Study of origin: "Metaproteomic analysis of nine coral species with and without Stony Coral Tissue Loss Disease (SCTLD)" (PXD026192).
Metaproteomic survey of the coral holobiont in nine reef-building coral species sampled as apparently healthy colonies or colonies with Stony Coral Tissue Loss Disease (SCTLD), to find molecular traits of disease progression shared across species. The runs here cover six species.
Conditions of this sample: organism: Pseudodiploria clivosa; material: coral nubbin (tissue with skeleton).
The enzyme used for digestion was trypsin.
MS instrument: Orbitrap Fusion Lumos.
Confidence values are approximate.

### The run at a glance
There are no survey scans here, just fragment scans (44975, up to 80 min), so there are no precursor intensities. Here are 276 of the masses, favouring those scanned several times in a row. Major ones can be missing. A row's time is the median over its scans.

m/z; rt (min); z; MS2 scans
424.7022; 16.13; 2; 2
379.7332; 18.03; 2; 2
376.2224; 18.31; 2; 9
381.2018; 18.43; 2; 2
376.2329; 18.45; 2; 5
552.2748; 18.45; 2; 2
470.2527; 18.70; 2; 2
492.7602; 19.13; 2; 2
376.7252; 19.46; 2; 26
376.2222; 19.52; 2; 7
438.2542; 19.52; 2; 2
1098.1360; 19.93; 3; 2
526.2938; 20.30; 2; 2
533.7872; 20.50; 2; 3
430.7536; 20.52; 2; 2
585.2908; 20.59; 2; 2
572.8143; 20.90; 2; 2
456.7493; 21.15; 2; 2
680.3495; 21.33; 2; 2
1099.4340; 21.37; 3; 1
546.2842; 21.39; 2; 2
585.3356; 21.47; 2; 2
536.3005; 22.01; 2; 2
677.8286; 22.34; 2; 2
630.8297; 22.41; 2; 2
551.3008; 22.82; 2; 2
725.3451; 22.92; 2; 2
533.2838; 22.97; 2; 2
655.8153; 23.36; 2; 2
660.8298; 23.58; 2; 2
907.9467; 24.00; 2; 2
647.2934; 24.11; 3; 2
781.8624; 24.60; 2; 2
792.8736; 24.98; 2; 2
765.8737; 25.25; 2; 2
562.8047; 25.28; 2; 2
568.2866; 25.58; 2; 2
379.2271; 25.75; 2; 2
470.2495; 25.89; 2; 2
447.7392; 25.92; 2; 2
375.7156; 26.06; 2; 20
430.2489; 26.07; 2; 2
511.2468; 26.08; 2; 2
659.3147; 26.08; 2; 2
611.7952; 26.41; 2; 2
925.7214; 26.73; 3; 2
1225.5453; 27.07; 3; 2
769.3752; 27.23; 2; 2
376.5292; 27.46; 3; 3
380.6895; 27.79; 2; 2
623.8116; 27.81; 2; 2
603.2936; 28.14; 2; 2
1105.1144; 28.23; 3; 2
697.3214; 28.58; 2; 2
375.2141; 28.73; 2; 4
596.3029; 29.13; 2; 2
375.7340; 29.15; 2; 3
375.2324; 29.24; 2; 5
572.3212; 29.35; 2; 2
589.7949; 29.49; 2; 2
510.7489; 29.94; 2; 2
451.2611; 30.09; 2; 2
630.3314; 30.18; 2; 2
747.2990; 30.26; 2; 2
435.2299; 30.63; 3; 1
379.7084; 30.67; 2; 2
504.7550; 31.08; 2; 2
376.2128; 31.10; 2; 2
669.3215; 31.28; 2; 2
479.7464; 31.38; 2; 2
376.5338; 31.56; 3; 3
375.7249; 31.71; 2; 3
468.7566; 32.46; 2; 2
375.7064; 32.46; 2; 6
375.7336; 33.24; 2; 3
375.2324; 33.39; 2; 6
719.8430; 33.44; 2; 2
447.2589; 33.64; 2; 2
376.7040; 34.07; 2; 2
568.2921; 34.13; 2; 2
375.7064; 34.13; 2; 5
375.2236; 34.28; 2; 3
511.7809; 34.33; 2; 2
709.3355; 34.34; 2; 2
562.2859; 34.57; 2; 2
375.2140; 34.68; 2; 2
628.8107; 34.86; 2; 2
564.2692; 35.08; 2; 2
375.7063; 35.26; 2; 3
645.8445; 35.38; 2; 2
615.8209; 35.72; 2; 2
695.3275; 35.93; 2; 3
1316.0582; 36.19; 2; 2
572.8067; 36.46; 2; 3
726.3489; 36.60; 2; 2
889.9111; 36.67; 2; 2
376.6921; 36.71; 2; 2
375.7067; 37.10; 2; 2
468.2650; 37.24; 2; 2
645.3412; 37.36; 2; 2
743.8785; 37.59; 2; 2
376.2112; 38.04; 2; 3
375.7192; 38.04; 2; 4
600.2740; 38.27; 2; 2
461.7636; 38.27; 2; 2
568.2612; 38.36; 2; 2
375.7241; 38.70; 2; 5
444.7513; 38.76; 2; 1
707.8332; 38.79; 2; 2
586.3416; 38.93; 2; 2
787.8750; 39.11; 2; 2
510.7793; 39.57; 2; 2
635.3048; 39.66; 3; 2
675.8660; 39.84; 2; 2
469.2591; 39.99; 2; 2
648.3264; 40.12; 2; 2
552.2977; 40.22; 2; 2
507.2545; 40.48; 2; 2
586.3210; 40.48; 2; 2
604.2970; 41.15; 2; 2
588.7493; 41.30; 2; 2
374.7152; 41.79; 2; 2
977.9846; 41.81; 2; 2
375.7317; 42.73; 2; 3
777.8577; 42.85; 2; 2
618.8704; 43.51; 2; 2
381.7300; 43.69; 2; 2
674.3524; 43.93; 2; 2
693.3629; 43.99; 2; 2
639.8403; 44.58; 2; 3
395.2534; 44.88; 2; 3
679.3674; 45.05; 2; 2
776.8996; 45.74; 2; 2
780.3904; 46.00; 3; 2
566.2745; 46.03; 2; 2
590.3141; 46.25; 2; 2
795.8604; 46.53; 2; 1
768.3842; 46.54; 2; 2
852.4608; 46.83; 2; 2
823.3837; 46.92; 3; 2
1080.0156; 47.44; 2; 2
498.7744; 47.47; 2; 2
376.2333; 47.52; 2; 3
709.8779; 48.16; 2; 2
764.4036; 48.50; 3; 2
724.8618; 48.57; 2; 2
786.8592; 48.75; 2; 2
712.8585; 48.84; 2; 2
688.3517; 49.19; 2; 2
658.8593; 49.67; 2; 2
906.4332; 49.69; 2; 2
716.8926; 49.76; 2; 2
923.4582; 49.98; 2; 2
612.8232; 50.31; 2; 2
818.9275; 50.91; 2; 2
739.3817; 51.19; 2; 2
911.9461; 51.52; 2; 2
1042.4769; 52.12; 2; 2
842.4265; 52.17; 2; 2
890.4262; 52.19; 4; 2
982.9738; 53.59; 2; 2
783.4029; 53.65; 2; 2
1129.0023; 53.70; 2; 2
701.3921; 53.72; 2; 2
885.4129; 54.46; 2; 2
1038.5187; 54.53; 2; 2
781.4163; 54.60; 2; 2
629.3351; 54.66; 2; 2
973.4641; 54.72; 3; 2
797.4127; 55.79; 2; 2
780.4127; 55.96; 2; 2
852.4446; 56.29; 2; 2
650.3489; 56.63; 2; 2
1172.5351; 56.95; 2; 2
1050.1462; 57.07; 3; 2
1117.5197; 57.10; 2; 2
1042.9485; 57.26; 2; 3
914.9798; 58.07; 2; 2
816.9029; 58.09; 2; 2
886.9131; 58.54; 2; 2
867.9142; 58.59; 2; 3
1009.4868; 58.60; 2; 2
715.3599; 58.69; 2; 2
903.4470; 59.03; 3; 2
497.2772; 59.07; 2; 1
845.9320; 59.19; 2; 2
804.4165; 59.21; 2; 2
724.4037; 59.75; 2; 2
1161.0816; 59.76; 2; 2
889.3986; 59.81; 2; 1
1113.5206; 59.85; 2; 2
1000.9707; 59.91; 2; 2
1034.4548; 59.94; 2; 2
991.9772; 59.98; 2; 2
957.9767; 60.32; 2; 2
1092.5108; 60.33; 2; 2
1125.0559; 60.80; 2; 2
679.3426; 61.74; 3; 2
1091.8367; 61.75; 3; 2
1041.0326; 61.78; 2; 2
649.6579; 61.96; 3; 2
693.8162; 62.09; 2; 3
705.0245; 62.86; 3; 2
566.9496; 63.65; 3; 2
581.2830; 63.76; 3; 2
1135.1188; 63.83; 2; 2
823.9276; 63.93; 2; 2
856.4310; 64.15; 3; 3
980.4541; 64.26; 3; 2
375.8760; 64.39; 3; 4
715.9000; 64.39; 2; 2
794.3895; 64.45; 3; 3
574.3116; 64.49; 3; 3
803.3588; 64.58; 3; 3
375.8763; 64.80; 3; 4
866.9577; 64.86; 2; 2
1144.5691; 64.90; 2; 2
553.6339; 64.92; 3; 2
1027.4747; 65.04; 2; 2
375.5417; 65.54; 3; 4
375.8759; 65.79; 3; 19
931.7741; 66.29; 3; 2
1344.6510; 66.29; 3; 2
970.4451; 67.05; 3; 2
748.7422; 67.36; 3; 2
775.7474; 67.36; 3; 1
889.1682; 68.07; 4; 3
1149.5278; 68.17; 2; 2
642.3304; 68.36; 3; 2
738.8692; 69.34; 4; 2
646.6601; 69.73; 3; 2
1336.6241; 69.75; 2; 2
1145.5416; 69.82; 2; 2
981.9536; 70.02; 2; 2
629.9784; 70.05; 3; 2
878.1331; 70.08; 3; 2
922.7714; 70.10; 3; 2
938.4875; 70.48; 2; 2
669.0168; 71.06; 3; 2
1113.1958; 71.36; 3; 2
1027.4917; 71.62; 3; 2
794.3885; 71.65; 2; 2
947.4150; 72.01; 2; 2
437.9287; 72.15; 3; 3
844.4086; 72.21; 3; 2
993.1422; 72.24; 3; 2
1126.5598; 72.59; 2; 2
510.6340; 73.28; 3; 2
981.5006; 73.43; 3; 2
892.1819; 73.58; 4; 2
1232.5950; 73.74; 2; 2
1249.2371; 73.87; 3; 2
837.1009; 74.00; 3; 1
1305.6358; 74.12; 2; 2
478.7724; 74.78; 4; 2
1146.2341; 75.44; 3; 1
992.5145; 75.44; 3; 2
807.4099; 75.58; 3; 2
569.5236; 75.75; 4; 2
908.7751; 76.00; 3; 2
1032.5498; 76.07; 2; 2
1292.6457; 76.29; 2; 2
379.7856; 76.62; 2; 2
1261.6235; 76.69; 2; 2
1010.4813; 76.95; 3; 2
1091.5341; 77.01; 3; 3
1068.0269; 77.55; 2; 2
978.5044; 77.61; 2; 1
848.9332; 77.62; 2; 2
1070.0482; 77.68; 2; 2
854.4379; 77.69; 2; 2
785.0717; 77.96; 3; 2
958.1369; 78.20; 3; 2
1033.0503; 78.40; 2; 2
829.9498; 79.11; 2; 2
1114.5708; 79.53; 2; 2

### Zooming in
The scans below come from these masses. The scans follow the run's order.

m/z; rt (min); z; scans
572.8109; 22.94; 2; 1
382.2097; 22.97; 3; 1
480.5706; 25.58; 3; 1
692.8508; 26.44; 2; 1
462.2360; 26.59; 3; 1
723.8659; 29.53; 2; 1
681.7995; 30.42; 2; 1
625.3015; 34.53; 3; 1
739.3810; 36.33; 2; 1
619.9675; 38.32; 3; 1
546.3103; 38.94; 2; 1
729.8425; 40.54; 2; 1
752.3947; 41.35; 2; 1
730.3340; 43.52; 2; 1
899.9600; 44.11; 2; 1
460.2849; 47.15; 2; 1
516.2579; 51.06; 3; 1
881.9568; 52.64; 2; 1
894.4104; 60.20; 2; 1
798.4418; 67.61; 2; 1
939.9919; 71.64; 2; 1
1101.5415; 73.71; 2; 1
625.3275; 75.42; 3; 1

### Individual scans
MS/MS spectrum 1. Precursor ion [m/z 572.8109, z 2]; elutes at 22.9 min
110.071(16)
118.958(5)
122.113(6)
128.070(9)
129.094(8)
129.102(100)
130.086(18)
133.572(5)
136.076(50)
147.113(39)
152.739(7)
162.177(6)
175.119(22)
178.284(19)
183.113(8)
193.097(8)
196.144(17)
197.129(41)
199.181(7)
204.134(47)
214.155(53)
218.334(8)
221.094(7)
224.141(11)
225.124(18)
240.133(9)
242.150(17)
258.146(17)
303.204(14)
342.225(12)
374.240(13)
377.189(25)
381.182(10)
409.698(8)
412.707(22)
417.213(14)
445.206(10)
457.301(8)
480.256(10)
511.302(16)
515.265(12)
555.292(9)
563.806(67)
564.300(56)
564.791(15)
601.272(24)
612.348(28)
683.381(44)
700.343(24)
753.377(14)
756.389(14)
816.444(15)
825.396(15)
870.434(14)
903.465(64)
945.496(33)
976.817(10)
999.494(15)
Fragment annotation:
110.071: imm. H
129.102: y1-18
130.086: y1-17
136.076: imm. Y
147.113: y1
193.097: internal-GY-28
204.134: y2
214.155: a2
221.094: internal-GY
224.141: b2-18
225.124: b2-17
242.150: b2
303.204: y3
374.240: y4
377.189: b7-18(2+)
412.707: b8-18(2+)
445.206: b4-17
511.302: y5
515.265: b5-18
563.806: parent-18(2+)
564.300: parent-17(2+)
612.348: y6
683.381: y7
753.377: b7-18
825.396: b8-17
903.465: y9
Proposed sequence: QLGYATHAVGK - secure

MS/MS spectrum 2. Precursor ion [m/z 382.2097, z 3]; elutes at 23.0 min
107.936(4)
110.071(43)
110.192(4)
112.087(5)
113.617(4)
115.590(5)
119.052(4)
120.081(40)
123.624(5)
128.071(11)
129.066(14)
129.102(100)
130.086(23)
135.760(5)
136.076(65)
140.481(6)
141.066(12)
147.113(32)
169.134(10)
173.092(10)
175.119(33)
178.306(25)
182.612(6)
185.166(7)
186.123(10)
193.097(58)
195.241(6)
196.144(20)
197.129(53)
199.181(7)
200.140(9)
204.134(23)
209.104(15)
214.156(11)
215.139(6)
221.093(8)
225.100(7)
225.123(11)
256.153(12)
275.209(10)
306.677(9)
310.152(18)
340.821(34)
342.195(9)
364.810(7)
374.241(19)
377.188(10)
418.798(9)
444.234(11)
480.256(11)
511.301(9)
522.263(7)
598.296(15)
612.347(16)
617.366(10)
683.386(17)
Same neutral mass as scan 1, at another charge and at about the same time. Shared peaks include that scan's y1, y2, y4, y5, y6 and y7.
Fragment annotation:
110.071: imm. H
129.102: y1-18
130.086: y1-17
136.076: imm. Y
147.113: y1
186.123: y2-18
204.134: y2
214.156: a2
225.123: b2-17
256.153: y5(2+)
306.677: y6(2+)
310.152: internal-ATH
342.195: y7(2+)
374.241: y4
377.188: b7-18(2+)
511.301: y5
612.347: y6
683.386: y7
Proposed sequence: QLGYATHAVGK - secure

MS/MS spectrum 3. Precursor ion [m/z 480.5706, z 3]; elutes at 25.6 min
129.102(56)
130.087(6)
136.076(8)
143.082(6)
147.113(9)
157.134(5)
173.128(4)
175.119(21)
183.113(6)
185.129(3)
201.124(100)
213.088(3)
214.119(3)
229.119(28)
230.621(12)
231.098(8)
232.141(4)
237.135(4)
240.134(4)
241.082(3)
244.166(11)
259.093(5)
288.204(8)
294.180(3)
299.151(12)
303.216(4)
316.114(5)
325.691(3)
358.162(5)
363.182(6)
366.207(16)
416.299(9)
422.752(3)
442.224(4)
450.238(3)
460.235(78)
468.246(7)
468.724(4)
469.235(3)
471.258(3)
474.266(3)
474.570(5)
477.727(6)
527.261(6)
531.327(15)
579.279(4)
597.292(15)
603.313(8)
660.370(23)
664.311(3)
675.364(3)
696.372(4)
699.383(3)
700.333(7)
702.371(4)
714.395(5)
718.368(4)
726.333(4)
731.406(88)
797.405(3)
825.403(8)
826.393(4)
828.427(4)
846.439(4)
Fragment annotation:
175.119: y1
230.621: y4(2+)
231.098: a2
232.141: y2
241.082: b2-18
259.093: b2
299.151: y5(2+)
358.162: internal-VEE
363.182: y3
442.224: y4-18
460.235: y4
468.246: b4-18
468.724: y8-18(2+)
469.235: b4-17
474.570: parent-18(3+)
477.727: y8(2+)
527.261: y9(2+)
597.292: y5
726.333: b6-18
825.403: y7
826.393: b7-17
Proposed sequence: EEKVEEVHPMGR - secure

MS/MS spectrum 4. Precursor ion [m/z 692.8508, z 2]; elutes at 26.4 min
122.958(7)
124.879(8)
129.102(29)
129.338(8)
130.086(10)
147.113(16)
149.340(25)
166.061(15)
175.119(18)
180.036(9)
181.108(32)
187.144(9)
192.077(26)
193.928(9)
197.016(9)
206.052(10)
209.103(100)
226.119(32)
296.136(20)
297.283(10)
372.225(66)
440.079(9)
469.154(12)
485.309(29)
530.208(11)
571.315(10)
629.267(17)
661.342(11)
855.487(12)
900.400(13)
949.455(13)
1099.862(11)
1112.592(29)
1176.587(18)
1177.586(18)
Fragment annotation:
129.102: y1-18
130.086: y1-17
147.113: y1
181.108: a2
209.103: b2
226.119: internal-PQ
296.136: b3
372.225: y3
485.309: y4
530.208: b5
629.267: b6
855.487: y8
900.400: b9
1112.592: y11-64
1176.587: y11
1177.586: y11 iso1
Proposed sequence: AHSSM[+15.9949]VGVN[+0.9840]LPQK - secure

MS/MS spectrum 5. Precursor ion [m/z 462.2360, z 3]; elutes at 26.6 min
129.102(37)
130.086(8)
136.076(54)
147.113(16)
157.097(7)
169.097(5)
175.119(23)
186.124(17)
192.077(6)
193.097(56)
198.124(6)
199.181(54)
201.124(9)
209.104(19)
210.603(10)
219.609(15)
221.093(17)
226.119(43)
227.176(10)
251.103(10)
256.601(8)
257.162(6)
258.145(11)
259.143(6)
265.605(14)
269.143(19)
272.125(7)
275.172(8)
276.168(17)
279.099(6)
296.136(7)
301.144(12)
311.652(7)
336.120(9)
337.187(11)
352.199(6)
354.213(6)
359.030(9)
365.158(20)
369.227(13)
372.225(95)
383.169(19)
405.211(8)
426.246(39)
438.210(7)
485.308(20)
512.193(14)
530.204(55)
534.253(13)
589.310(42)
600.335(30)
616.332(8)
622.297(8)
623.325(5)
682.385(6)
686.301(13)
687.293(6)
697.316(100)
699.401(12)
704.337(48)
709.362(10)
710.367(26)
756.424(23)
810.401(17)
Same neutral mass as scan 4, at another charge and at about the same time. The peaks in common include that scan's b2, b3, b5, y1, y3 and y4.
Fragment annotation:
129.102: y1-18
130.086: y1-17
147.113: y1
209.104: b2
256.601: b5-18(2+)
257.162: y2-18
258.145: y2-17
265.605: b5(2+)
272.125: internal-GVN[+0.9840]
275.172: y2
296.136: b3
354.213: y3-18
365.158: b4-18
372.225: y3
383.169: b4
485.308: y4
512.193: b5-18
530.204: b5
600.335: y5
622.297: b7-64
699.401: y6
756.424: y7
Proposed sequence: AHSSM[+15.9949]VGVN[+0.9840]LPQK - secure

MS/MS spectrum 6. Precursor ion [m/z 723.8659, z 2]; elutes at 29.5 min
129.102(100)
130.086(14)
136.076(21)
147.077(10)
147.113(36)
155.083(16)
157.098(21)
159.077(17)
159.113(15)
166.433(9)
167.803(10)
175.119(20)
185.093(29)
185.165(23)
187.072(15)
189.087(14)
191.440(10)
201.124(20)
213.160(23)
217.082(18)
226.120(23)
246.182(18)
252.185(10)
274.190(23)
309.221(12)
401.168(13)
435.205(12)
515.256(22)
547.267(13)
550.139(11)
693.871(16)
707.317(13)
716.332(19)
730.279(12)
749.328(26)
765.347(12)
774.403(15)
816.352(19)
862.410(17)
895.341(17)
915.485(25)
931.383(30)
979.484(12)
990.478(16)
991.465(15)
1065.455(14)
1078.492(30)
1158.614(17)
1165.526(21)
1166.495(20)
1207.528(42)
Fragment annotation: no ion series assigned
Proposed sequence: no reliable match

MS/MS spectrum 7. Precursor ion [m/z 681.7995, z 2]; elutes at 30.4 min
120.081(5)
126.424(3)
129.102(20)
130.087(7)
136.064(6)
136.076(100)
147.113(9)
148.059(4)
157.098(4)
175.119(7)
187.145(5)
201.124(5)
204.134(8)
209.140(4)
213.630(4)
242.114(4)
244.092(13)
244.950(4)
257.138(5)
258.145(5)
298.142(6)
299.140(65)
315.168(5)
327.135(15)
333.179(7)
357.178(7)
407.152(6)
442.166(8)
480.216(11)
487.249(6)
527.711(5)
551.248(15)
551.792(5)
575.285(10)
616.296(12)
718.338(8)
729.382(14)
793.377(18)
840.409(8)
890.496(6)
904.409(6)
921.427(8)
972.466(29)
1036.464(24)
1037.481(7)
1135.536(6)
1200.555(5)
Fragment annotation:
129.102: y1-18
130.087: y1-17
136.076: imm. Y
147.113: y1
204.134: y2
244.092: internal-DQ
299.140: a2
315.168: y3-18
327.135: b2
333.179: y3
357.178: internal-DQL
442.166: b3
480.216: y4
487.249: y5-64
551.248: y5
616.296: y6-64
729.382: y7-64
793.377: y7
904.409: y8-17
921.427: y8
972.466: y9-64
1036.464: y9
Proposed sequence: YYDQLEAM[+15.9949]EGK - secure

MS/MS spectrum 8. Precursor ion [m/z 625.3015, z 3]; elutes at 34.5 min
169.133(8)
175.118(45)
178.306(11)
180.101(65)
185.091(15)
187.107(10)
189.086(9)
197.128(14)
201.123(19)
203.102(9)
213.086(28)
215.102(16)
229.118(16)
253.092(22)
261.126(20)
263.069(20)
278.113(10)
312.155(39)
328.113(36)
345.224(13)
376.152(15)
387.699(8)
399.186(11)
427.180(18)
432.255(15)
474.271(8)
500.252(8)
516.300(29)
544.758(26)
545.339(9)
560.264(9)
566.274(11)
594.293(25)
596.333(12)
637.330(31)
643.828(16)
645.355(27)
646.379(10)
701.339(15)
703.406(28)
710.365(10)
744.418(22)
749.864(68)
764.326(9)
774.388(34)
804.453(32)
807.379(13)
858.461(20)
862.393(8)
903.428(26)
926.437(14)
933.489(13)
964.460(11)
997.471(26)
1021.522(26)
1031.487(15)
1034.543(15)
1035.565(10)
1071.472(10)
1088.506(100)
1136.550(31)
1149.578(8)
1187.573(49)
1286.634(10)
Fragment annotation:
175.118: y1
185.091: internal-DP-28
187.107: internal-N[+0.9840]V-28
197.128: b2-64
201.123: internal-EV-28
213.086: internal-DP
215.102: internal-N[+0.9840]V
229.118: internal-EV
261.126: b2
263.069: internal-M[+15.9949]D
312.155: b3-64
328.113: internal-DPN[+0.9840]
345.224: y3
376.152: b3
387.699: y6(2+)
427.180: internal-DPN[+0.9840]V
474.271: y4
544.758: y9(2+)
594.293: y10(2+)
637.330: y5
643.828: y11(2+)
701.339: y12(2+)
749.864: y13(2+)
774.388: y6
807.379: y14(2+)
903.428: y7
1031.487: y8
1071.472: y9-17
1088.506: y9
1187.573: y10
1286.634: y11
Proposed sequence: IM[+15.9949]DPN[+0.9840]VVGQEHYEVAR - secure

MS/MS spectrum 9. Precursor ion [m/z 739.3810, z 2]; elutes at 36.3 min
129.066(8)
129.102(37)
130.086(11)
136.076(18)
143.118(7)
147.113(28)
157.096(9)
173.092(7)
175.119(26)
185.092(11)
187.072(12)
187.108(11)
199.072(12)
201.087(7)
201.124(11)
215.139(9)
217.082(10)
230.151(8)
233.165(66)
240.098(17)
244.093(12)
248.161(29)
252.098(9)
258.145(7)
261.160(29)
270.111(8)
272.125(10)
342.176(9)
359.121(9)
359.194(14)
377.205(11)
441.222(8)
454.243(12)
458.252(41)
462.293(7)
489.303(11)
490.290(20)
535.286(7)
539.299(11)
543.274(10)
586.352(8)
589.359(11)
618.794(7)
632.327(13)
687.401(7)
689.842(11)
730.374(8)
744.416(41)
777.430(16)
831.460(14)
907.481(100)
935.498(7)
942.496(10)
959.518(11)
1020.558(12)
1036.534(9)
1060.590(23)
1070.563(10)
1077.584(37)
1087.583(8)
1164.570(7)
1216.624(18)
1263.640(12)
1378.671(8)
Fragment annotation:
136.076: imm. Y
175.119: y1
187.108: a2
244.093: internal-GEG
272.125: b3
359.121: internal-N[+0.9840]GEG
441.222: y3-17
454.243: y7(2+)
458.252: y3
539.299: y9(2+)
586.352: y4
632.327: y11(2+)
687.401: y5
689.842: y12(2+)
730.374: parent-18(2+)
744.416: y6
907.481: y7
1020.558: y8
1077.584: y9
1263.640: y11
1378.671: y12
Proposed sequence: VN[+0.9840]GEGIYGTKPWR - secure

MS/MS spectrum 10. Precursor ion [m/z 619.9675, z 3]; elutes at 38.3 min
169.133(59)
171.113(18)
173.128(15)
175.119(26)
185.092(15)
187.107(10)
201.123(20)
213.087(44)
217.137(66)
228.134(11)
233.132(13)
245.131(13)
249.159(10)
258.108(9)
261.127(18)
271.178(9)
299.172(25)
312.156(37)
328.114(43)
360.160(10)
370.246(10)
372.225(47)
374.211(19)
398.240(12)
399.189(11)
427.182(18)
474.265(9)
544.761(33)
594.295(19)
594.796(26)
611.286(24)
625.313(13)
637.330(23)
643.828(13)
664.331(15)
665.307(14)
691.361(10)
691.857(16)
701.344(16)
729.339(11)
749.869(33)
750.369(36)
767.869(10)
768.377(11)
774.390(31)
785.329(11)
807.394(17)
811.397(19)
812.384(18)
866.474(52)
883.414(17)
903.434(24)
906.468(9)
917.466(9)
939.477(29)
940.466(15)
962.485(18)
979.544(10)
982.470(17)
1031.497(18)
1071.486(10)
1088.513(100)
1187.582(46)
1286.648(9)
Against scan 8, the neutral mass is about 16.00 Da lighter. Recurring here: that scan's y9, y9(2+), y10, y10(2+), y11, y11(2+), y12(2+) and y13(2+). Shifted by that mass: that scan's b2 to 245.131, b3 to 360.160.
Fragment annotation:
175.119: y1
217.137: a2
245.131: b2
312.156: internal-PN[+0.9840]V
328.114: internal-DPN[+0.9840]
360.160: b3
427.182: internal-DPN[+0.9840]V
474.265: y4
544.761: y9(2+)
594.295: y10(2+)
594.796: y10(2+) iso1
611.286: b11(2+)
637.330: y5
643.828: y11(2+)
701.344: y12(2+)
749.869: y13(2+)
750.369: y13(2+) iso1
774.390: y6
903.434: y7
1031.497: y8
1071.486: y9-17
1088.513: y9
1187.582: y10
1286.648: y11
Proposed sequence: IMDPN[+0.9840]VVGQEHYEVAR - secure

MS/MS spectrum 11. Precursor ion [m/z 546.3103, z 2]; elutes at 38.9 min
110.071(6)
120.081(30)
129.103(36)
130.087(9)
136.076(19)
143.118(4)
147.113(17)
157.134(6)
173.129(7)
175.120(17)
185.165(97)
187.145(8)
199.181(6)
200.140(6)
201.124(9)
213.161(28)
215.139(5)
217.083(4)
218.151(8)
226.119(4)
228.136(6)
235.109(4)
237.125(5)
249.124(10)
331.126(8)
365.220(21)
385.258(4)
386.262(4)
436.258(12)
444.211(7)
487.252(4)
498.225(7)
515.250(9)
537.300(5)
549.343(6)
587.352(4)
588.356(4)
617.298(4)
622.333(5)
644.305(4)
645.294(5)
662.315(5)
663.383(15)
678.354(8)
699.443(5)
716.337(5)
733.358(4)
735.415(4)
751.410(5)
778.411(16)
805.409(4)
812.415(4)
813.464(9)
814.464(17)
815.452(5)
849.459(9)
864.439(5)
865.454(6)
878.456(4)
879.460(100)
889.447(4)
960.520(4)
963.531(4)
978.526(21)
Fragment annotation:
120.081: imm. F
129.103: y1-18
130.087: y1-17
147.113: y1
185.165: a2
200.140: y2-18
201.124: y2-17
213.161: b2
217.083: internal-TD
218.151: y2
228.136: internal-NL
331.126: internal-TDN
365.220: y3
436.258: y4
444.211: internal-TDNL
537.300: parent-18(2+)
549.343: y5
663.383: y6
778.411: y7
879.460: y8
960.520: y9-18
978.526: y9
Proposed sequence: IVTDNLAFAK - secure

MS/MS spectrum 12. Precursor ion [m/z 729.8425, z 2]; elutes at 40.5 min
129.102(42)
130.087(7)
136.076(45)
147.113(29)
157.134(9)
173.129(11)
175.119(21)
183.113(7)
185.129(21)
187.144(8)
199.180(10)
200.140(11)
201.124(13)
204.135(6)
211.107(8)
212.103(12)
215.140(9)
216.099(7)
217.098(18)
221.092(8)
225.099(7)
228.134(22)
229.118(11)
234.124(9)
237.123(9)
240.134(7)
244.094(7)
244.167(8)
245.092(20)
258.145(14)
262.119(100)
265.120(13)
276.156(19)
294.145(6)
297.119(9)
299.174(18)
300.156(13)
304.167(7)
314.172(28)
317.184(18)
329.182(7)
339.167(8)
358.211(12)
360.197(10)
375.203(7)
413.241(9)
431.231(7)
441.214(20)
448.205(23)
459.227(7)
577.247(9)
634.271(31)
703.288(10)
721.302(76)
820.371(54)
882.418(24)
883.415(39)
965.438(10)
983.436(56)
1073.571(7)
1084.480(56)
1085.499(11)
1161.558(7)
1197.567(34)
Fragment annotation:
129.102: y1-18
130.087: y1-17
136.076: imm. Y
147.113: y1
187.144: internal-LT-28
200.140: internal-NL-28
215.140: internal-LT
228.134: internal-NL
234.124: a2
237.123: internal-TY-28
244.094: internal-GEG
245.092: b2-17
258.145: y2-18
262.119: b2
265.120: internal-TY
276.156: y2
329.182: internal-NLT
375.203: b3
448.205: y4
459.227: b4-17
577.247: y5
634.271: y6
703.288: y7-18
721.302: y7
820.371: y8
983.436: y9
1084.480: y10
1197.567: y11
Proposed sequence: FNLTYVSGEGDEK - secure

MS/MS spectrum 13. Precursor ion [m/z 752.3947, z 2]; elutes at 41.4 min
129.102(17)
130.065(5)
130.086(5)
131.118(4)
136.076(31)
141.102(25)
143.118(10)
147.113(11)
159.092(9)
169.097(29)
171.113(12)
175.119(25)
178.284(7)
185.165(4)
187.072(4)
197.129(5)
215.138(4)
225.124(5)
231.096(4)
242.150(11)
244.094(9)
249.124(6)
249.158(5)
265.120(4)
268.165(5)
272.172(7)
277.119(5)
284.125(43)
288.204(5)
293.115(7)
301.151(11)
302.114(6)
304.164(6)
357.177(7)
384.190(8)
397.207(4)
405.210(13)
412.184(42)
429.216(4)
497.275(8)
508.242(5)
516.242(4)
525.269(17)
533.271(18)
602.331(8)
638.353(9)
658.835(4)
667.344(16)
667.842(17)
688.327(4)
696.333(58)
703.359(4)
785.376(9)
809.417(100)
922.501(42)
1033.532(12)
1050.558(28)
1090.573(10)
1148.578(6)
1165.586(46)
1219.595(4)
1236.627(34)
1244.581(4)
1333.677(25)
Fragment annotation:
136.076: imm. Y
141.102: internal-AP-28
143.118: a2
169.097: internal-AP
171.113: b2
175.119: y1
187.072: internal-AD
231.096: internal-TE
242.150: internal-QI
244.094: internal-DQ
268.165: b3
284.125: internal-PAD
304.164: y2
357.177: internal-DQI
405.210: y3
412.184: internal-PADQ
516.242: y4-17
525.269: internal-PADQI
533.271: y4
638.353: internal-PADQIL
658.835: y11-17(2+)
667.344: y11(2+)
667.842: y11(2+) iso1
696.333: y5
809.417: y6
922.501: y7
1033.532: y8-17
1050.558: y8
1165.586: y9
1219.595: y10-17
1236.627: y10
1333.677: y11
Proposed sequence: VAPADQILYQTER - secure

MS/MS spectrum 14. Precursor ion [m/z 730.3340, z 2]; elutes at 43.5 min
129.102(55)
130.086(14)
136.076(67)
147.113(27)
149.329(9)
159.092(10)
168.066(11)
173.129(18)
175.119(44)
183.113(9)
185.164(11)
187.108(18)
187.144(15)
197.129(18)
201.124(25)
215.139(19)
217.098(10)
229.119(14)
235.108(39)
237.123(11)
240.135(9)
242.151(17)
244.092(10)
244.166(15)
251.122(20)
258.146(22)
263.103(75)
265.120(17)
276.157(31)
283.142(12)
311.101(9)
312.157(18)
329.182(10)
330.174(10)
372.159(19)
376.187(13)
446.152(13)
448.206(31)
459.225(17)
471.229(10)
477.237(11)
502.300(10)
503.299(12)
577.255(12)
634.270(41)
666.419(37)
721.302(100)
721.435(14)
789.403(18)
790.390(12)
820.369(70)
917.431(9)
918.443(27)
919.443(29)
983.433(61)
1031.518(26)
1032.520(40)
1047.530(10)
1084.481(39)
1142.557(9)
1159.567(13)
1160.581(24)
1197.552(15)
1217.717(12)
Against scan 12, the neutral mass is about 0.98 Da heavier. Recurring here: scan 12's y2, y4, y5, y6, y7, y8, y9 and y10. Shifted by that mass: scan 12's b2 to 263.103, b3 to 376.187.
Fragment annotation:
129.102: y1-18
130.086: y1-17
136.076: imm. Y
147.113: y1
187.108: internal-VS
187.144: internal-LT-28
197.129: internal-LT-18
201.124: internal-N[+0.9840]L-28
215.139: internal-LT
229.119: internal-N[+0.9840]L
235.108: a2
237.123: internal-TY-28
244.092: internal-GEG
258.146: y2-18
263.103: b2
265.120: internal-TY
276.157: y2
376.187: b3
448.206: y4
459.225: b4-18
477.237: b4
577.255: y5
634.270: y6
721.302: y7
820.369: y8
983.433: y9
1084.481: y10
Proposed sequence: FN[+0.9840]LTYVSGEGDEK - secure

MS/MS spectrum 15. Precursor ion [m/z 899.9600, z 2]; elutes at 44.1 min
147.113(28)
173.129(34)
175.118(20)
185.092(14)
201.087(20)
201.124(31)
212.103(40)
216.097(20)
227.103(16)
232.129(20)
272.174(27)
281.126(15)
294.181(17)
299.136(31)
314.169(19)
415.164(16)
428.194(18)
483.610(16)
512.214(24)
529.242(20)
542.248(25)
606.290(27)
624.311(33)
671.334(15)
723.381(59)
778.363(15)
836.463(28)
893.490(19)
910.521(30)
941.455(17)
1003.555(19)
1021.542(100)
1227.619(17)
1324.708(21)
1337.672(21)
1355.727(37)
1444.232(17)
Fragment annotation:
216.097: b3
232.129: y2
281.126: internal-PNS-18
299.136: internal-PNS
624.311: b7
723.381: b8
778.363: y7
836.463: b9
893.490: b10
1021.542: b11
Proposed sequence: GTGLHSAVLGQPNSFTVN - probable

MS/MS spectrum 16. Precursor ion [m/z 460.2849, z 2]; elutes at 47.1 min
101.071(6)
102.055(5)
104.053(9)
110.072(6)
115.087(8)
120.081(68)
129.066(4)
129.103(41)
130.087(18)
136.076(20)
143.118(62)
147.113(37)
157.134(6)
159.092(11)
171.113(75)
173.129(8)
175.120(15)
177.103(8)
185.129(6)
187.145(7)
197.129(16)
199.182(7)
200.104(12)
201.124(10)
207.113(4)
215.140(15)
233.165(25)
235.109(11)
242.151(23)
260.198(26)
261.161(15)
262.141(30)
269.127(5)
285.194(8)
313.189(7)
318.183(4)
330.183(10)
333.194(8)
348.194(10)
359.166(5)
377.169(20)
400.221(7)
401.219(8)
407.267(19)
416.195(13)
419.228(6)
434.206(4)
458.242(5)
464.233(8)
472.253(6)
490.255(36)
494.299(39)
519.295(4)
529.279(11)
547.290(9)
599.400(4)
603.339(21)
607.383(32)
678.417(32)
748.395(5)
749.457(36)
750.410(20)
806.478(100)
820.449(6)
Fragment annotation:
120.081: imm. F
129.103: y1-18
130.087: y1-17
143.118: a2
147.113: y1
157.134: internal-LA-28
171.113: b2
173.129: internal-SL-28
185.129: internal-LA
201.124: internal-SL
207.113: internal-FS-28
233.165: internal-LF-28
235.109: internal-FS
242.151: b3
260.198: y2
261.161: internal-LF
285.194: a4
313.189: b4
330.183: internal-LFS-18
348.194: internal-LFS
419.228: internal-ALFS
494.299: y4
607.383: y5
678.417: y6
749.457: y7
Proposed sequence: GLAALFSLK - probable

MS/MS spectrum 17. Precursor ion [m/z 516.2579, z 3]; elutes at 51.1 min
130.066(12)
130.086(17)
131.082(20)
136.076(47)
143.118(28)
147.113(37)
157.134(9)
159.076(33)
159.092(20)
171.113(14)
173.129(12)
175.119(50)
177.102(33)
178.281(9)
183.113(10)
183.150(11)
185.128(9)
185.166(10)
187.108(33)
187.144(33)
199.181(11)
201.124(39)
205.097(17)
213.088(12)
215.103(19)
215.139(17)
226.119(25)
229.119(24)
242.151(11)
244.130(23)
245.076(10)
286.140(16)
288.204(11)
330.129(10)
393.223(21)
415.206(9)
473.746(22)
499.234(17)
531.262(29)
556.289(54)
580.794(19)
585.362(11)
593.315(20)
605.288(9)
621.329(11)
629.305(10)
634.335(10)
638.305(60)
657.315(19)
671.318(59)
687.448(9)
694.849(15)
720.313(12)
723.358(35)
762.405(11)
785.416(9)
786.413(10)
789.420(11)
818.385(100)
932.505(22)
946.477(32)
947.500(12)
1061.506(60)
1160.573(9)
Fragment annotation:
131.082: a2
136.076: imm. Y
143.118: internal-GI-28
159.076: b2
171.113: internal-GI
175.119: y1
187.108: internal-DV-28
201.124: internal-ID-28
215.103: internal-DV
229.119: internal-ID
244.130: internal-DK
286.140: internal-GID
330.129: internal-DVD
393.223: y3
473.746: y7(2+)
531.262: y8(2+)
556.289: y4
580.794: y9(2+)
629.305: y10-18(2+)
638.305: y10(2+)
671.318: y5
694.849: y11(2+)
723.358: y12(2+)
818.385: y6
946.477: y7
1061.506: y8
1160.573: y9
Proposed sequence: TGIDVDKFDYFAR - secure

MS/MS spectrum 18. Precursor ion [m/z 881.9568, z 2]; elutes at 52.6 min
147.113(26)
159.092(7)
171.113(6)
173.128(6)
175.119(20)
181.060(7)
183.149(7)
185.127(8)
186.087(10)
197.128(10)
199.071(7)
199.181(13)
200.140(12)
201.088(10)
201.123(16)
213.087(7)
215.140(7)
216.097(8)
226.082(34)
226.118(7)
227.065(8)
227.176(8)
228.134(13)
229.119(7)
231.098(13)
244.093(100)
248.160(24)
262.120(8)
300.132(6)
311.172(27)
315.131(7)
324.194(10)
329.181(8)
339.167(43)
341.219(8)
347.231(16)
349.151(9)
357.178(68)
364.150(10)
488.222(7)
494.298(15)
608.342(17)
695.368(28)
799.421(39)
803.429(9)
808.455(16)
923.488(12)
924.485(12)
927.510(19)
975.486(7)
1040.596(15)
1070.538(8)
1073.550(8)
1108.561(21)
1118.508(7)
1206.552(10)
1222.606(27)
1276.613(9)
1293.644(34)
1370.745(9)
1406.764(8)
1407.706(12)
Fragment annotation:
147.113: y1
173.128: internal-LS-28
185.127: internal-LA
186.087: internal-AN
199.181: internal-LL-28
200.140: internal-NL-28
201.123: internal-LS
216.097: a2
226.082: b2-18
227.065: b2-17
227.176: internal-LL
228.134: internal-NL
229.119: internal-DL
244.093: b2
248.160: y2
262.120: internal-NF
300.132: internal-NGQ
329.181: a3
339.167: b3-18
341.219: internal-NLL
347.231: y3
349.151: internal-SNF
357.178: b3
494.298: y4
608.342: y5
695.368: y6
808.455: y7
923.488: y8
924.485: y8 iso1
1108.561: y10
1222.606: y11
1276.613: y12-17
1293.644: y12
Proposed sequence: ENLLANGQDLSNFVTK - secure

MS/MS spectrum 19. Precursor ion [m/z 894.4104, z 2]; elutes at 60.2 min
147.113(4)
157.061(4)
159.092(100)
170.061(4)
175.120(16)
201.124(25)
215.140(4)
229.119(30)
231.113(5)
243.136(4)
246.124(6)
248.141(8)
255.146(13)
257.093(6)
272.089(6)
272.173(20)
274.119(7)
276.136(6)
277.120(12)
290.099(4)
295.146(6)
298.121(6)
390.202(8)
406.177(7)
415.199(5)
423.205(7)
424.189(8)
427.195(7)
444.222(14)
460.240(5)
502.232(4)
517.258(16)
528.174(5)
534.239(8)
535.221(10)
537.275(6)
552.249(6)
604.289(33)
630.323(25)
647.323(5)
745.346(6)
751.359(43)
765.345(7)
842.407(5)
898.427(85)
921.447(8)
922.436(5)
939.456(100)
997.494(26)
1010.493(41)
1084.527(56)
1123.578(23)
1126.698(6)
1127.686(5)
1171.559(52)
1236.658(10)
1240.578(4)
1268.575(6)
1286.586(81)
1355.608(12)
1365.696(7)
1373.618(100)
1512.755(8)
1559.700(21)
Fragment annotation:
159.092: imm. W
175.120: y1
201.124: a2
229.119: b2
246.124: internal-WS-28
255.146: y2-17
272.089: internal-SDS-18
272.173: y2
274.119: internal-WS
290.099: internal-SDS
295.146: internal-FF
415.199: b3
460.240: y4
502.232: b4
517.258: y5
604.289: y6
751.359: y7
898.427: y8
997.494: y9
1084.527: y10
1171.559: y11
1268.575: y12-18
1286.586: y12
1355.608: y13-18
1373.618: y13
1559.700: y14
Proposed sequence: VEWSDSSVFFSGGMPR - secure

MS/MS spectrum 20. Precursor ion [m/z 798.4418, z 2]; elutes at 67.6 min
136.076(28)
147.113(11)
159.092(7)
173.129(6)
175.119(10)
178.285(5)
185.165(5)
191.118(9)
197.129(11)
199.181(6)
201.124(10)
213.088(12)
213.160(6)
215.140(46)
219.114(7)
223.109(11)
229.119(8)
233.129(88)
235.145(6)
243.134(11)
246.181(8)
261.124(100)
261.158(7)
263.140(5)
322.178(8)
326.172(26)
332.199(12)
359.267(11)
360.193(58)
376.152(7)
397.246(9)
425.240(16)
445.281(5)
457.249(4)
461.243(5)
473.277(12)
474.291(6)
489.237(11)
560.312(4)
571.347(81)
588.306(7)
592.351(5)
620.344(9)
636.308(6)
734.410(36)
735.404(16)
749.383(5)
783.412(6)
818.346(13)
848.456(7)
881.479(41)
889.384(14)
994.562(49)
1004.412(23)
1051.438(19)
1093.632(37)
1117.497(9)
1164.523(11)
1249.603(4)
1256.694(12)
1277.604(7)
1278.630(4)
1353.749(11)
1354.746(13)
Fragment annotation:
136.076: imm. Y
147.113: y1
215.140: a2
243.134: b2
246.181: y2
322.178: b3-18
326.172: internal-PDL
359.267: y3
360.193: internal-PYV
376.152: internal-YPD
425.240: internal-PDLV
473.277: internal-IPYV
474.291: y4
489.237: internal-YPDL
571.347: y5
620.344: y10-17(2+)
734.410: y6
783.412: internal-PYVIFY
881.479: y7
994.562: y8
1093.632: y9
1256.694: y10
1353.749: y11
1354.746: y11 iso1
Proposed sequence: EIPYVIFYPDLVK - secure

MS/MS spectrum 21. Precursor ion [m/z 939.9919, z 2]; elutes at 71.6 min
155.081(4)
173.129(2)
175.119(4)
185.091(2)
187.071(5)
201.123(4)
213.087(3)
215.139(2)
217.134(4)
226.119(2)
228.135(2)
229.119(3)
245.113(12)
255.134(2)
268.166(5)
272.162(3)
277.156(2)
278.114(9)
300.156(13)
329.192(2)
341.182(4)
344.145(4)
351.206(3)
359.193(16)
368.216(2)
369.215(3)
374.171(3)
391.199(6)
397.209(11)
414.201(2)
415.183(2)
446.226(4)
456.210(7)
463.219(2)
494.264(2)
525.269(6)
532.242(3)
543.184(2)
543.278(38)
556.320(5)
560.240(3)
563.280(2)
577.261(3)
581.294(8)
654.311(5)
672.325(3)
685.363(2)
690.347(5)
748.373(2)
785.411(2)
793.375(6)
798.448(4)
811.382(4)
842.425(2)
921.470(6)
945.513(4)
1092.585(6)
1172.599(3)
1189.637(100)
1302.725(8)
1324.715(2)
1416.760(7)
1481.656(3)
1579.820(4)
Fragment annotation:
155.081: internal-GP
175.119: y1
187.071: b2
228.135: internal-NI
268.166: internal-LGP
272.162: a3
277.156: internal-IY
278.114: internal-YN
300.156: b3
329.192: y3
391.199: internal-IYN
414.201: internal-ENLG
463.219: b4
556.320: y5
560.240: b5-17
577.261: b5
685.363: y6
690.347: b6
798.448: y7
945.513: y8
1092.585: y9
1172.599: y10-17
1189.637: y10
1302.725: y11
1416.760: y12
1579.820: y13
Proposed sequence: N[+0.9840]AIYNIPFFLENLGPR - secure

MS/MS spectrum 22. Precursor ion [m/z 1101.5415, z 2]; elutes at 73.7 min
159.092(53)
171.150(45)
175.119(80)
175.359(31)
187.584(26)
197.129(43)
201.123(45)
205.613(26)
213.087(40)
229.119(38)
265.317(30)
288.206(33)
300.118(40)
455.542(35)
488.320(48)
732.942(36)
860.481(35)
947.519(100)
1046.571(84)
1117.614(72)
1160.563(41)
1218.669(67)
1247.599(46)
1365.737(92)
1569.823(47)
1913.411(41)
Fragment annotation:
175.119: y1
201.123: internal-SI
229.119: internal-LN[+0.9840]
288.206: y2
300.118: b3-18
488.320: y4
860.481: y8
947.519: y9
1046.571: y10
1117.614: y11
1218.669: y12
1365.737: y13
1569.823: y15
Proposed sequence: DTTEADGFFTAVSSGLN[+0.9840]SILR - probable

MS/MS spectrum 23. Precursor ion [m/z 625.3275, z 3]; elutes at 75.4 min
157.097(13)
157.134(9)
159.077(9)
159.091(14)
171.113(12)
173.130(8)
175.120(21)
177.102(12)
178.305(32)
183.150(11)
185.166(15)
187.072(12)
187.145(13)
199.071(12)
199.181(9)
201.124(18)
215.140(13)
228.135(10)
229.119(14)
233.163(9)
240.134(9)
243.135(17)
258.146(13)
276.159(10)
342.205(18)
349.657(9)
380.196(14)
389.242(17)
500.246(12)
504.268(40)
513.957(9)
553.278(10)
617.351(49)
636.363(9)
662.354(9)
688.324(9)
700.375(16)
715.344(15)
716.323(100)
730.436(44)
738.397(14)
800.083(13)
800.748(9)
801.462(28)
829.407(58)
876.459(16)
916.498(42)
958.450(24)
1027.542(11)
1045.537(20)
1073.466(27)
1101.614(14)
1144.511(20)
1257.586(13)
Fragment annotation: no ion series assigned
Proposed sequence: none found

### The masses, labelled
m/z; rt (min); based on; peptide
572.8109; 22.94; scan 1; QLGYATHAVGK
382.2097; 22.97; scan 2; QLGYATHAVGK
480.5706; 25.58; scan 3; EEKVEEVHPMGR
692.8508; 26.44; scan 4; AHSSM[+15.9949]VGVN[+0.9840]LPQK
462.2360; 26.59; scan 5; AHSSM[+15.9949]VGVN[+0.9840]LPQK
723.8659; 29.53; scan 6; not assigned
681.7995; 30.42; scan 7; YYDQLEAM[+15.9949]EGK
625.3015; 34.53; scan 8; IM[+15.9949]DPN[+0.9840]VVGQEHYEVAR
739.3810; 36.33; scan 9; VN[+0.9840]GEGIYGTKPWR
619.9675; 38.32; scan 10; IMDPN[+0.9840]VVGQEHYEVAR
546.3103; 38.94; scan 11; IVTDNLAFAK
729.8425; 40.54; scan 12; FNLTYVSGEGDEK
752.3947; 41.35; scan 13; VAPADQILYQTER
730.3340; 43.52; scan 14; FN[+0.9840]LTYVSGEGDEK
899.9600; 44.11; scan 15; GTGLHSAVLGQPNSFTVN
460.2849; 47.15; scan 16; GLAALFSLK
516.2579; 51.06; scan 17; TGIDVDKFDYFAR
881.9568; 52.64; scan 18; ENLLANGQDLSNFVTK
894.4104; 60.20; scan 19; VEWSDSSVFFSGGMPR
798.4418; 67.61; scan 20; EIPYVIFYPDLVK
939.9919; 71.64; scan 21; N[+0.9840]AIYNIPFFLENLGPR
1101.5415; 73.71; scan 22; DTTEADGFFTAVSSGLN[+0.9840]SILR
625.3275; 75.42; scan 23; not assigned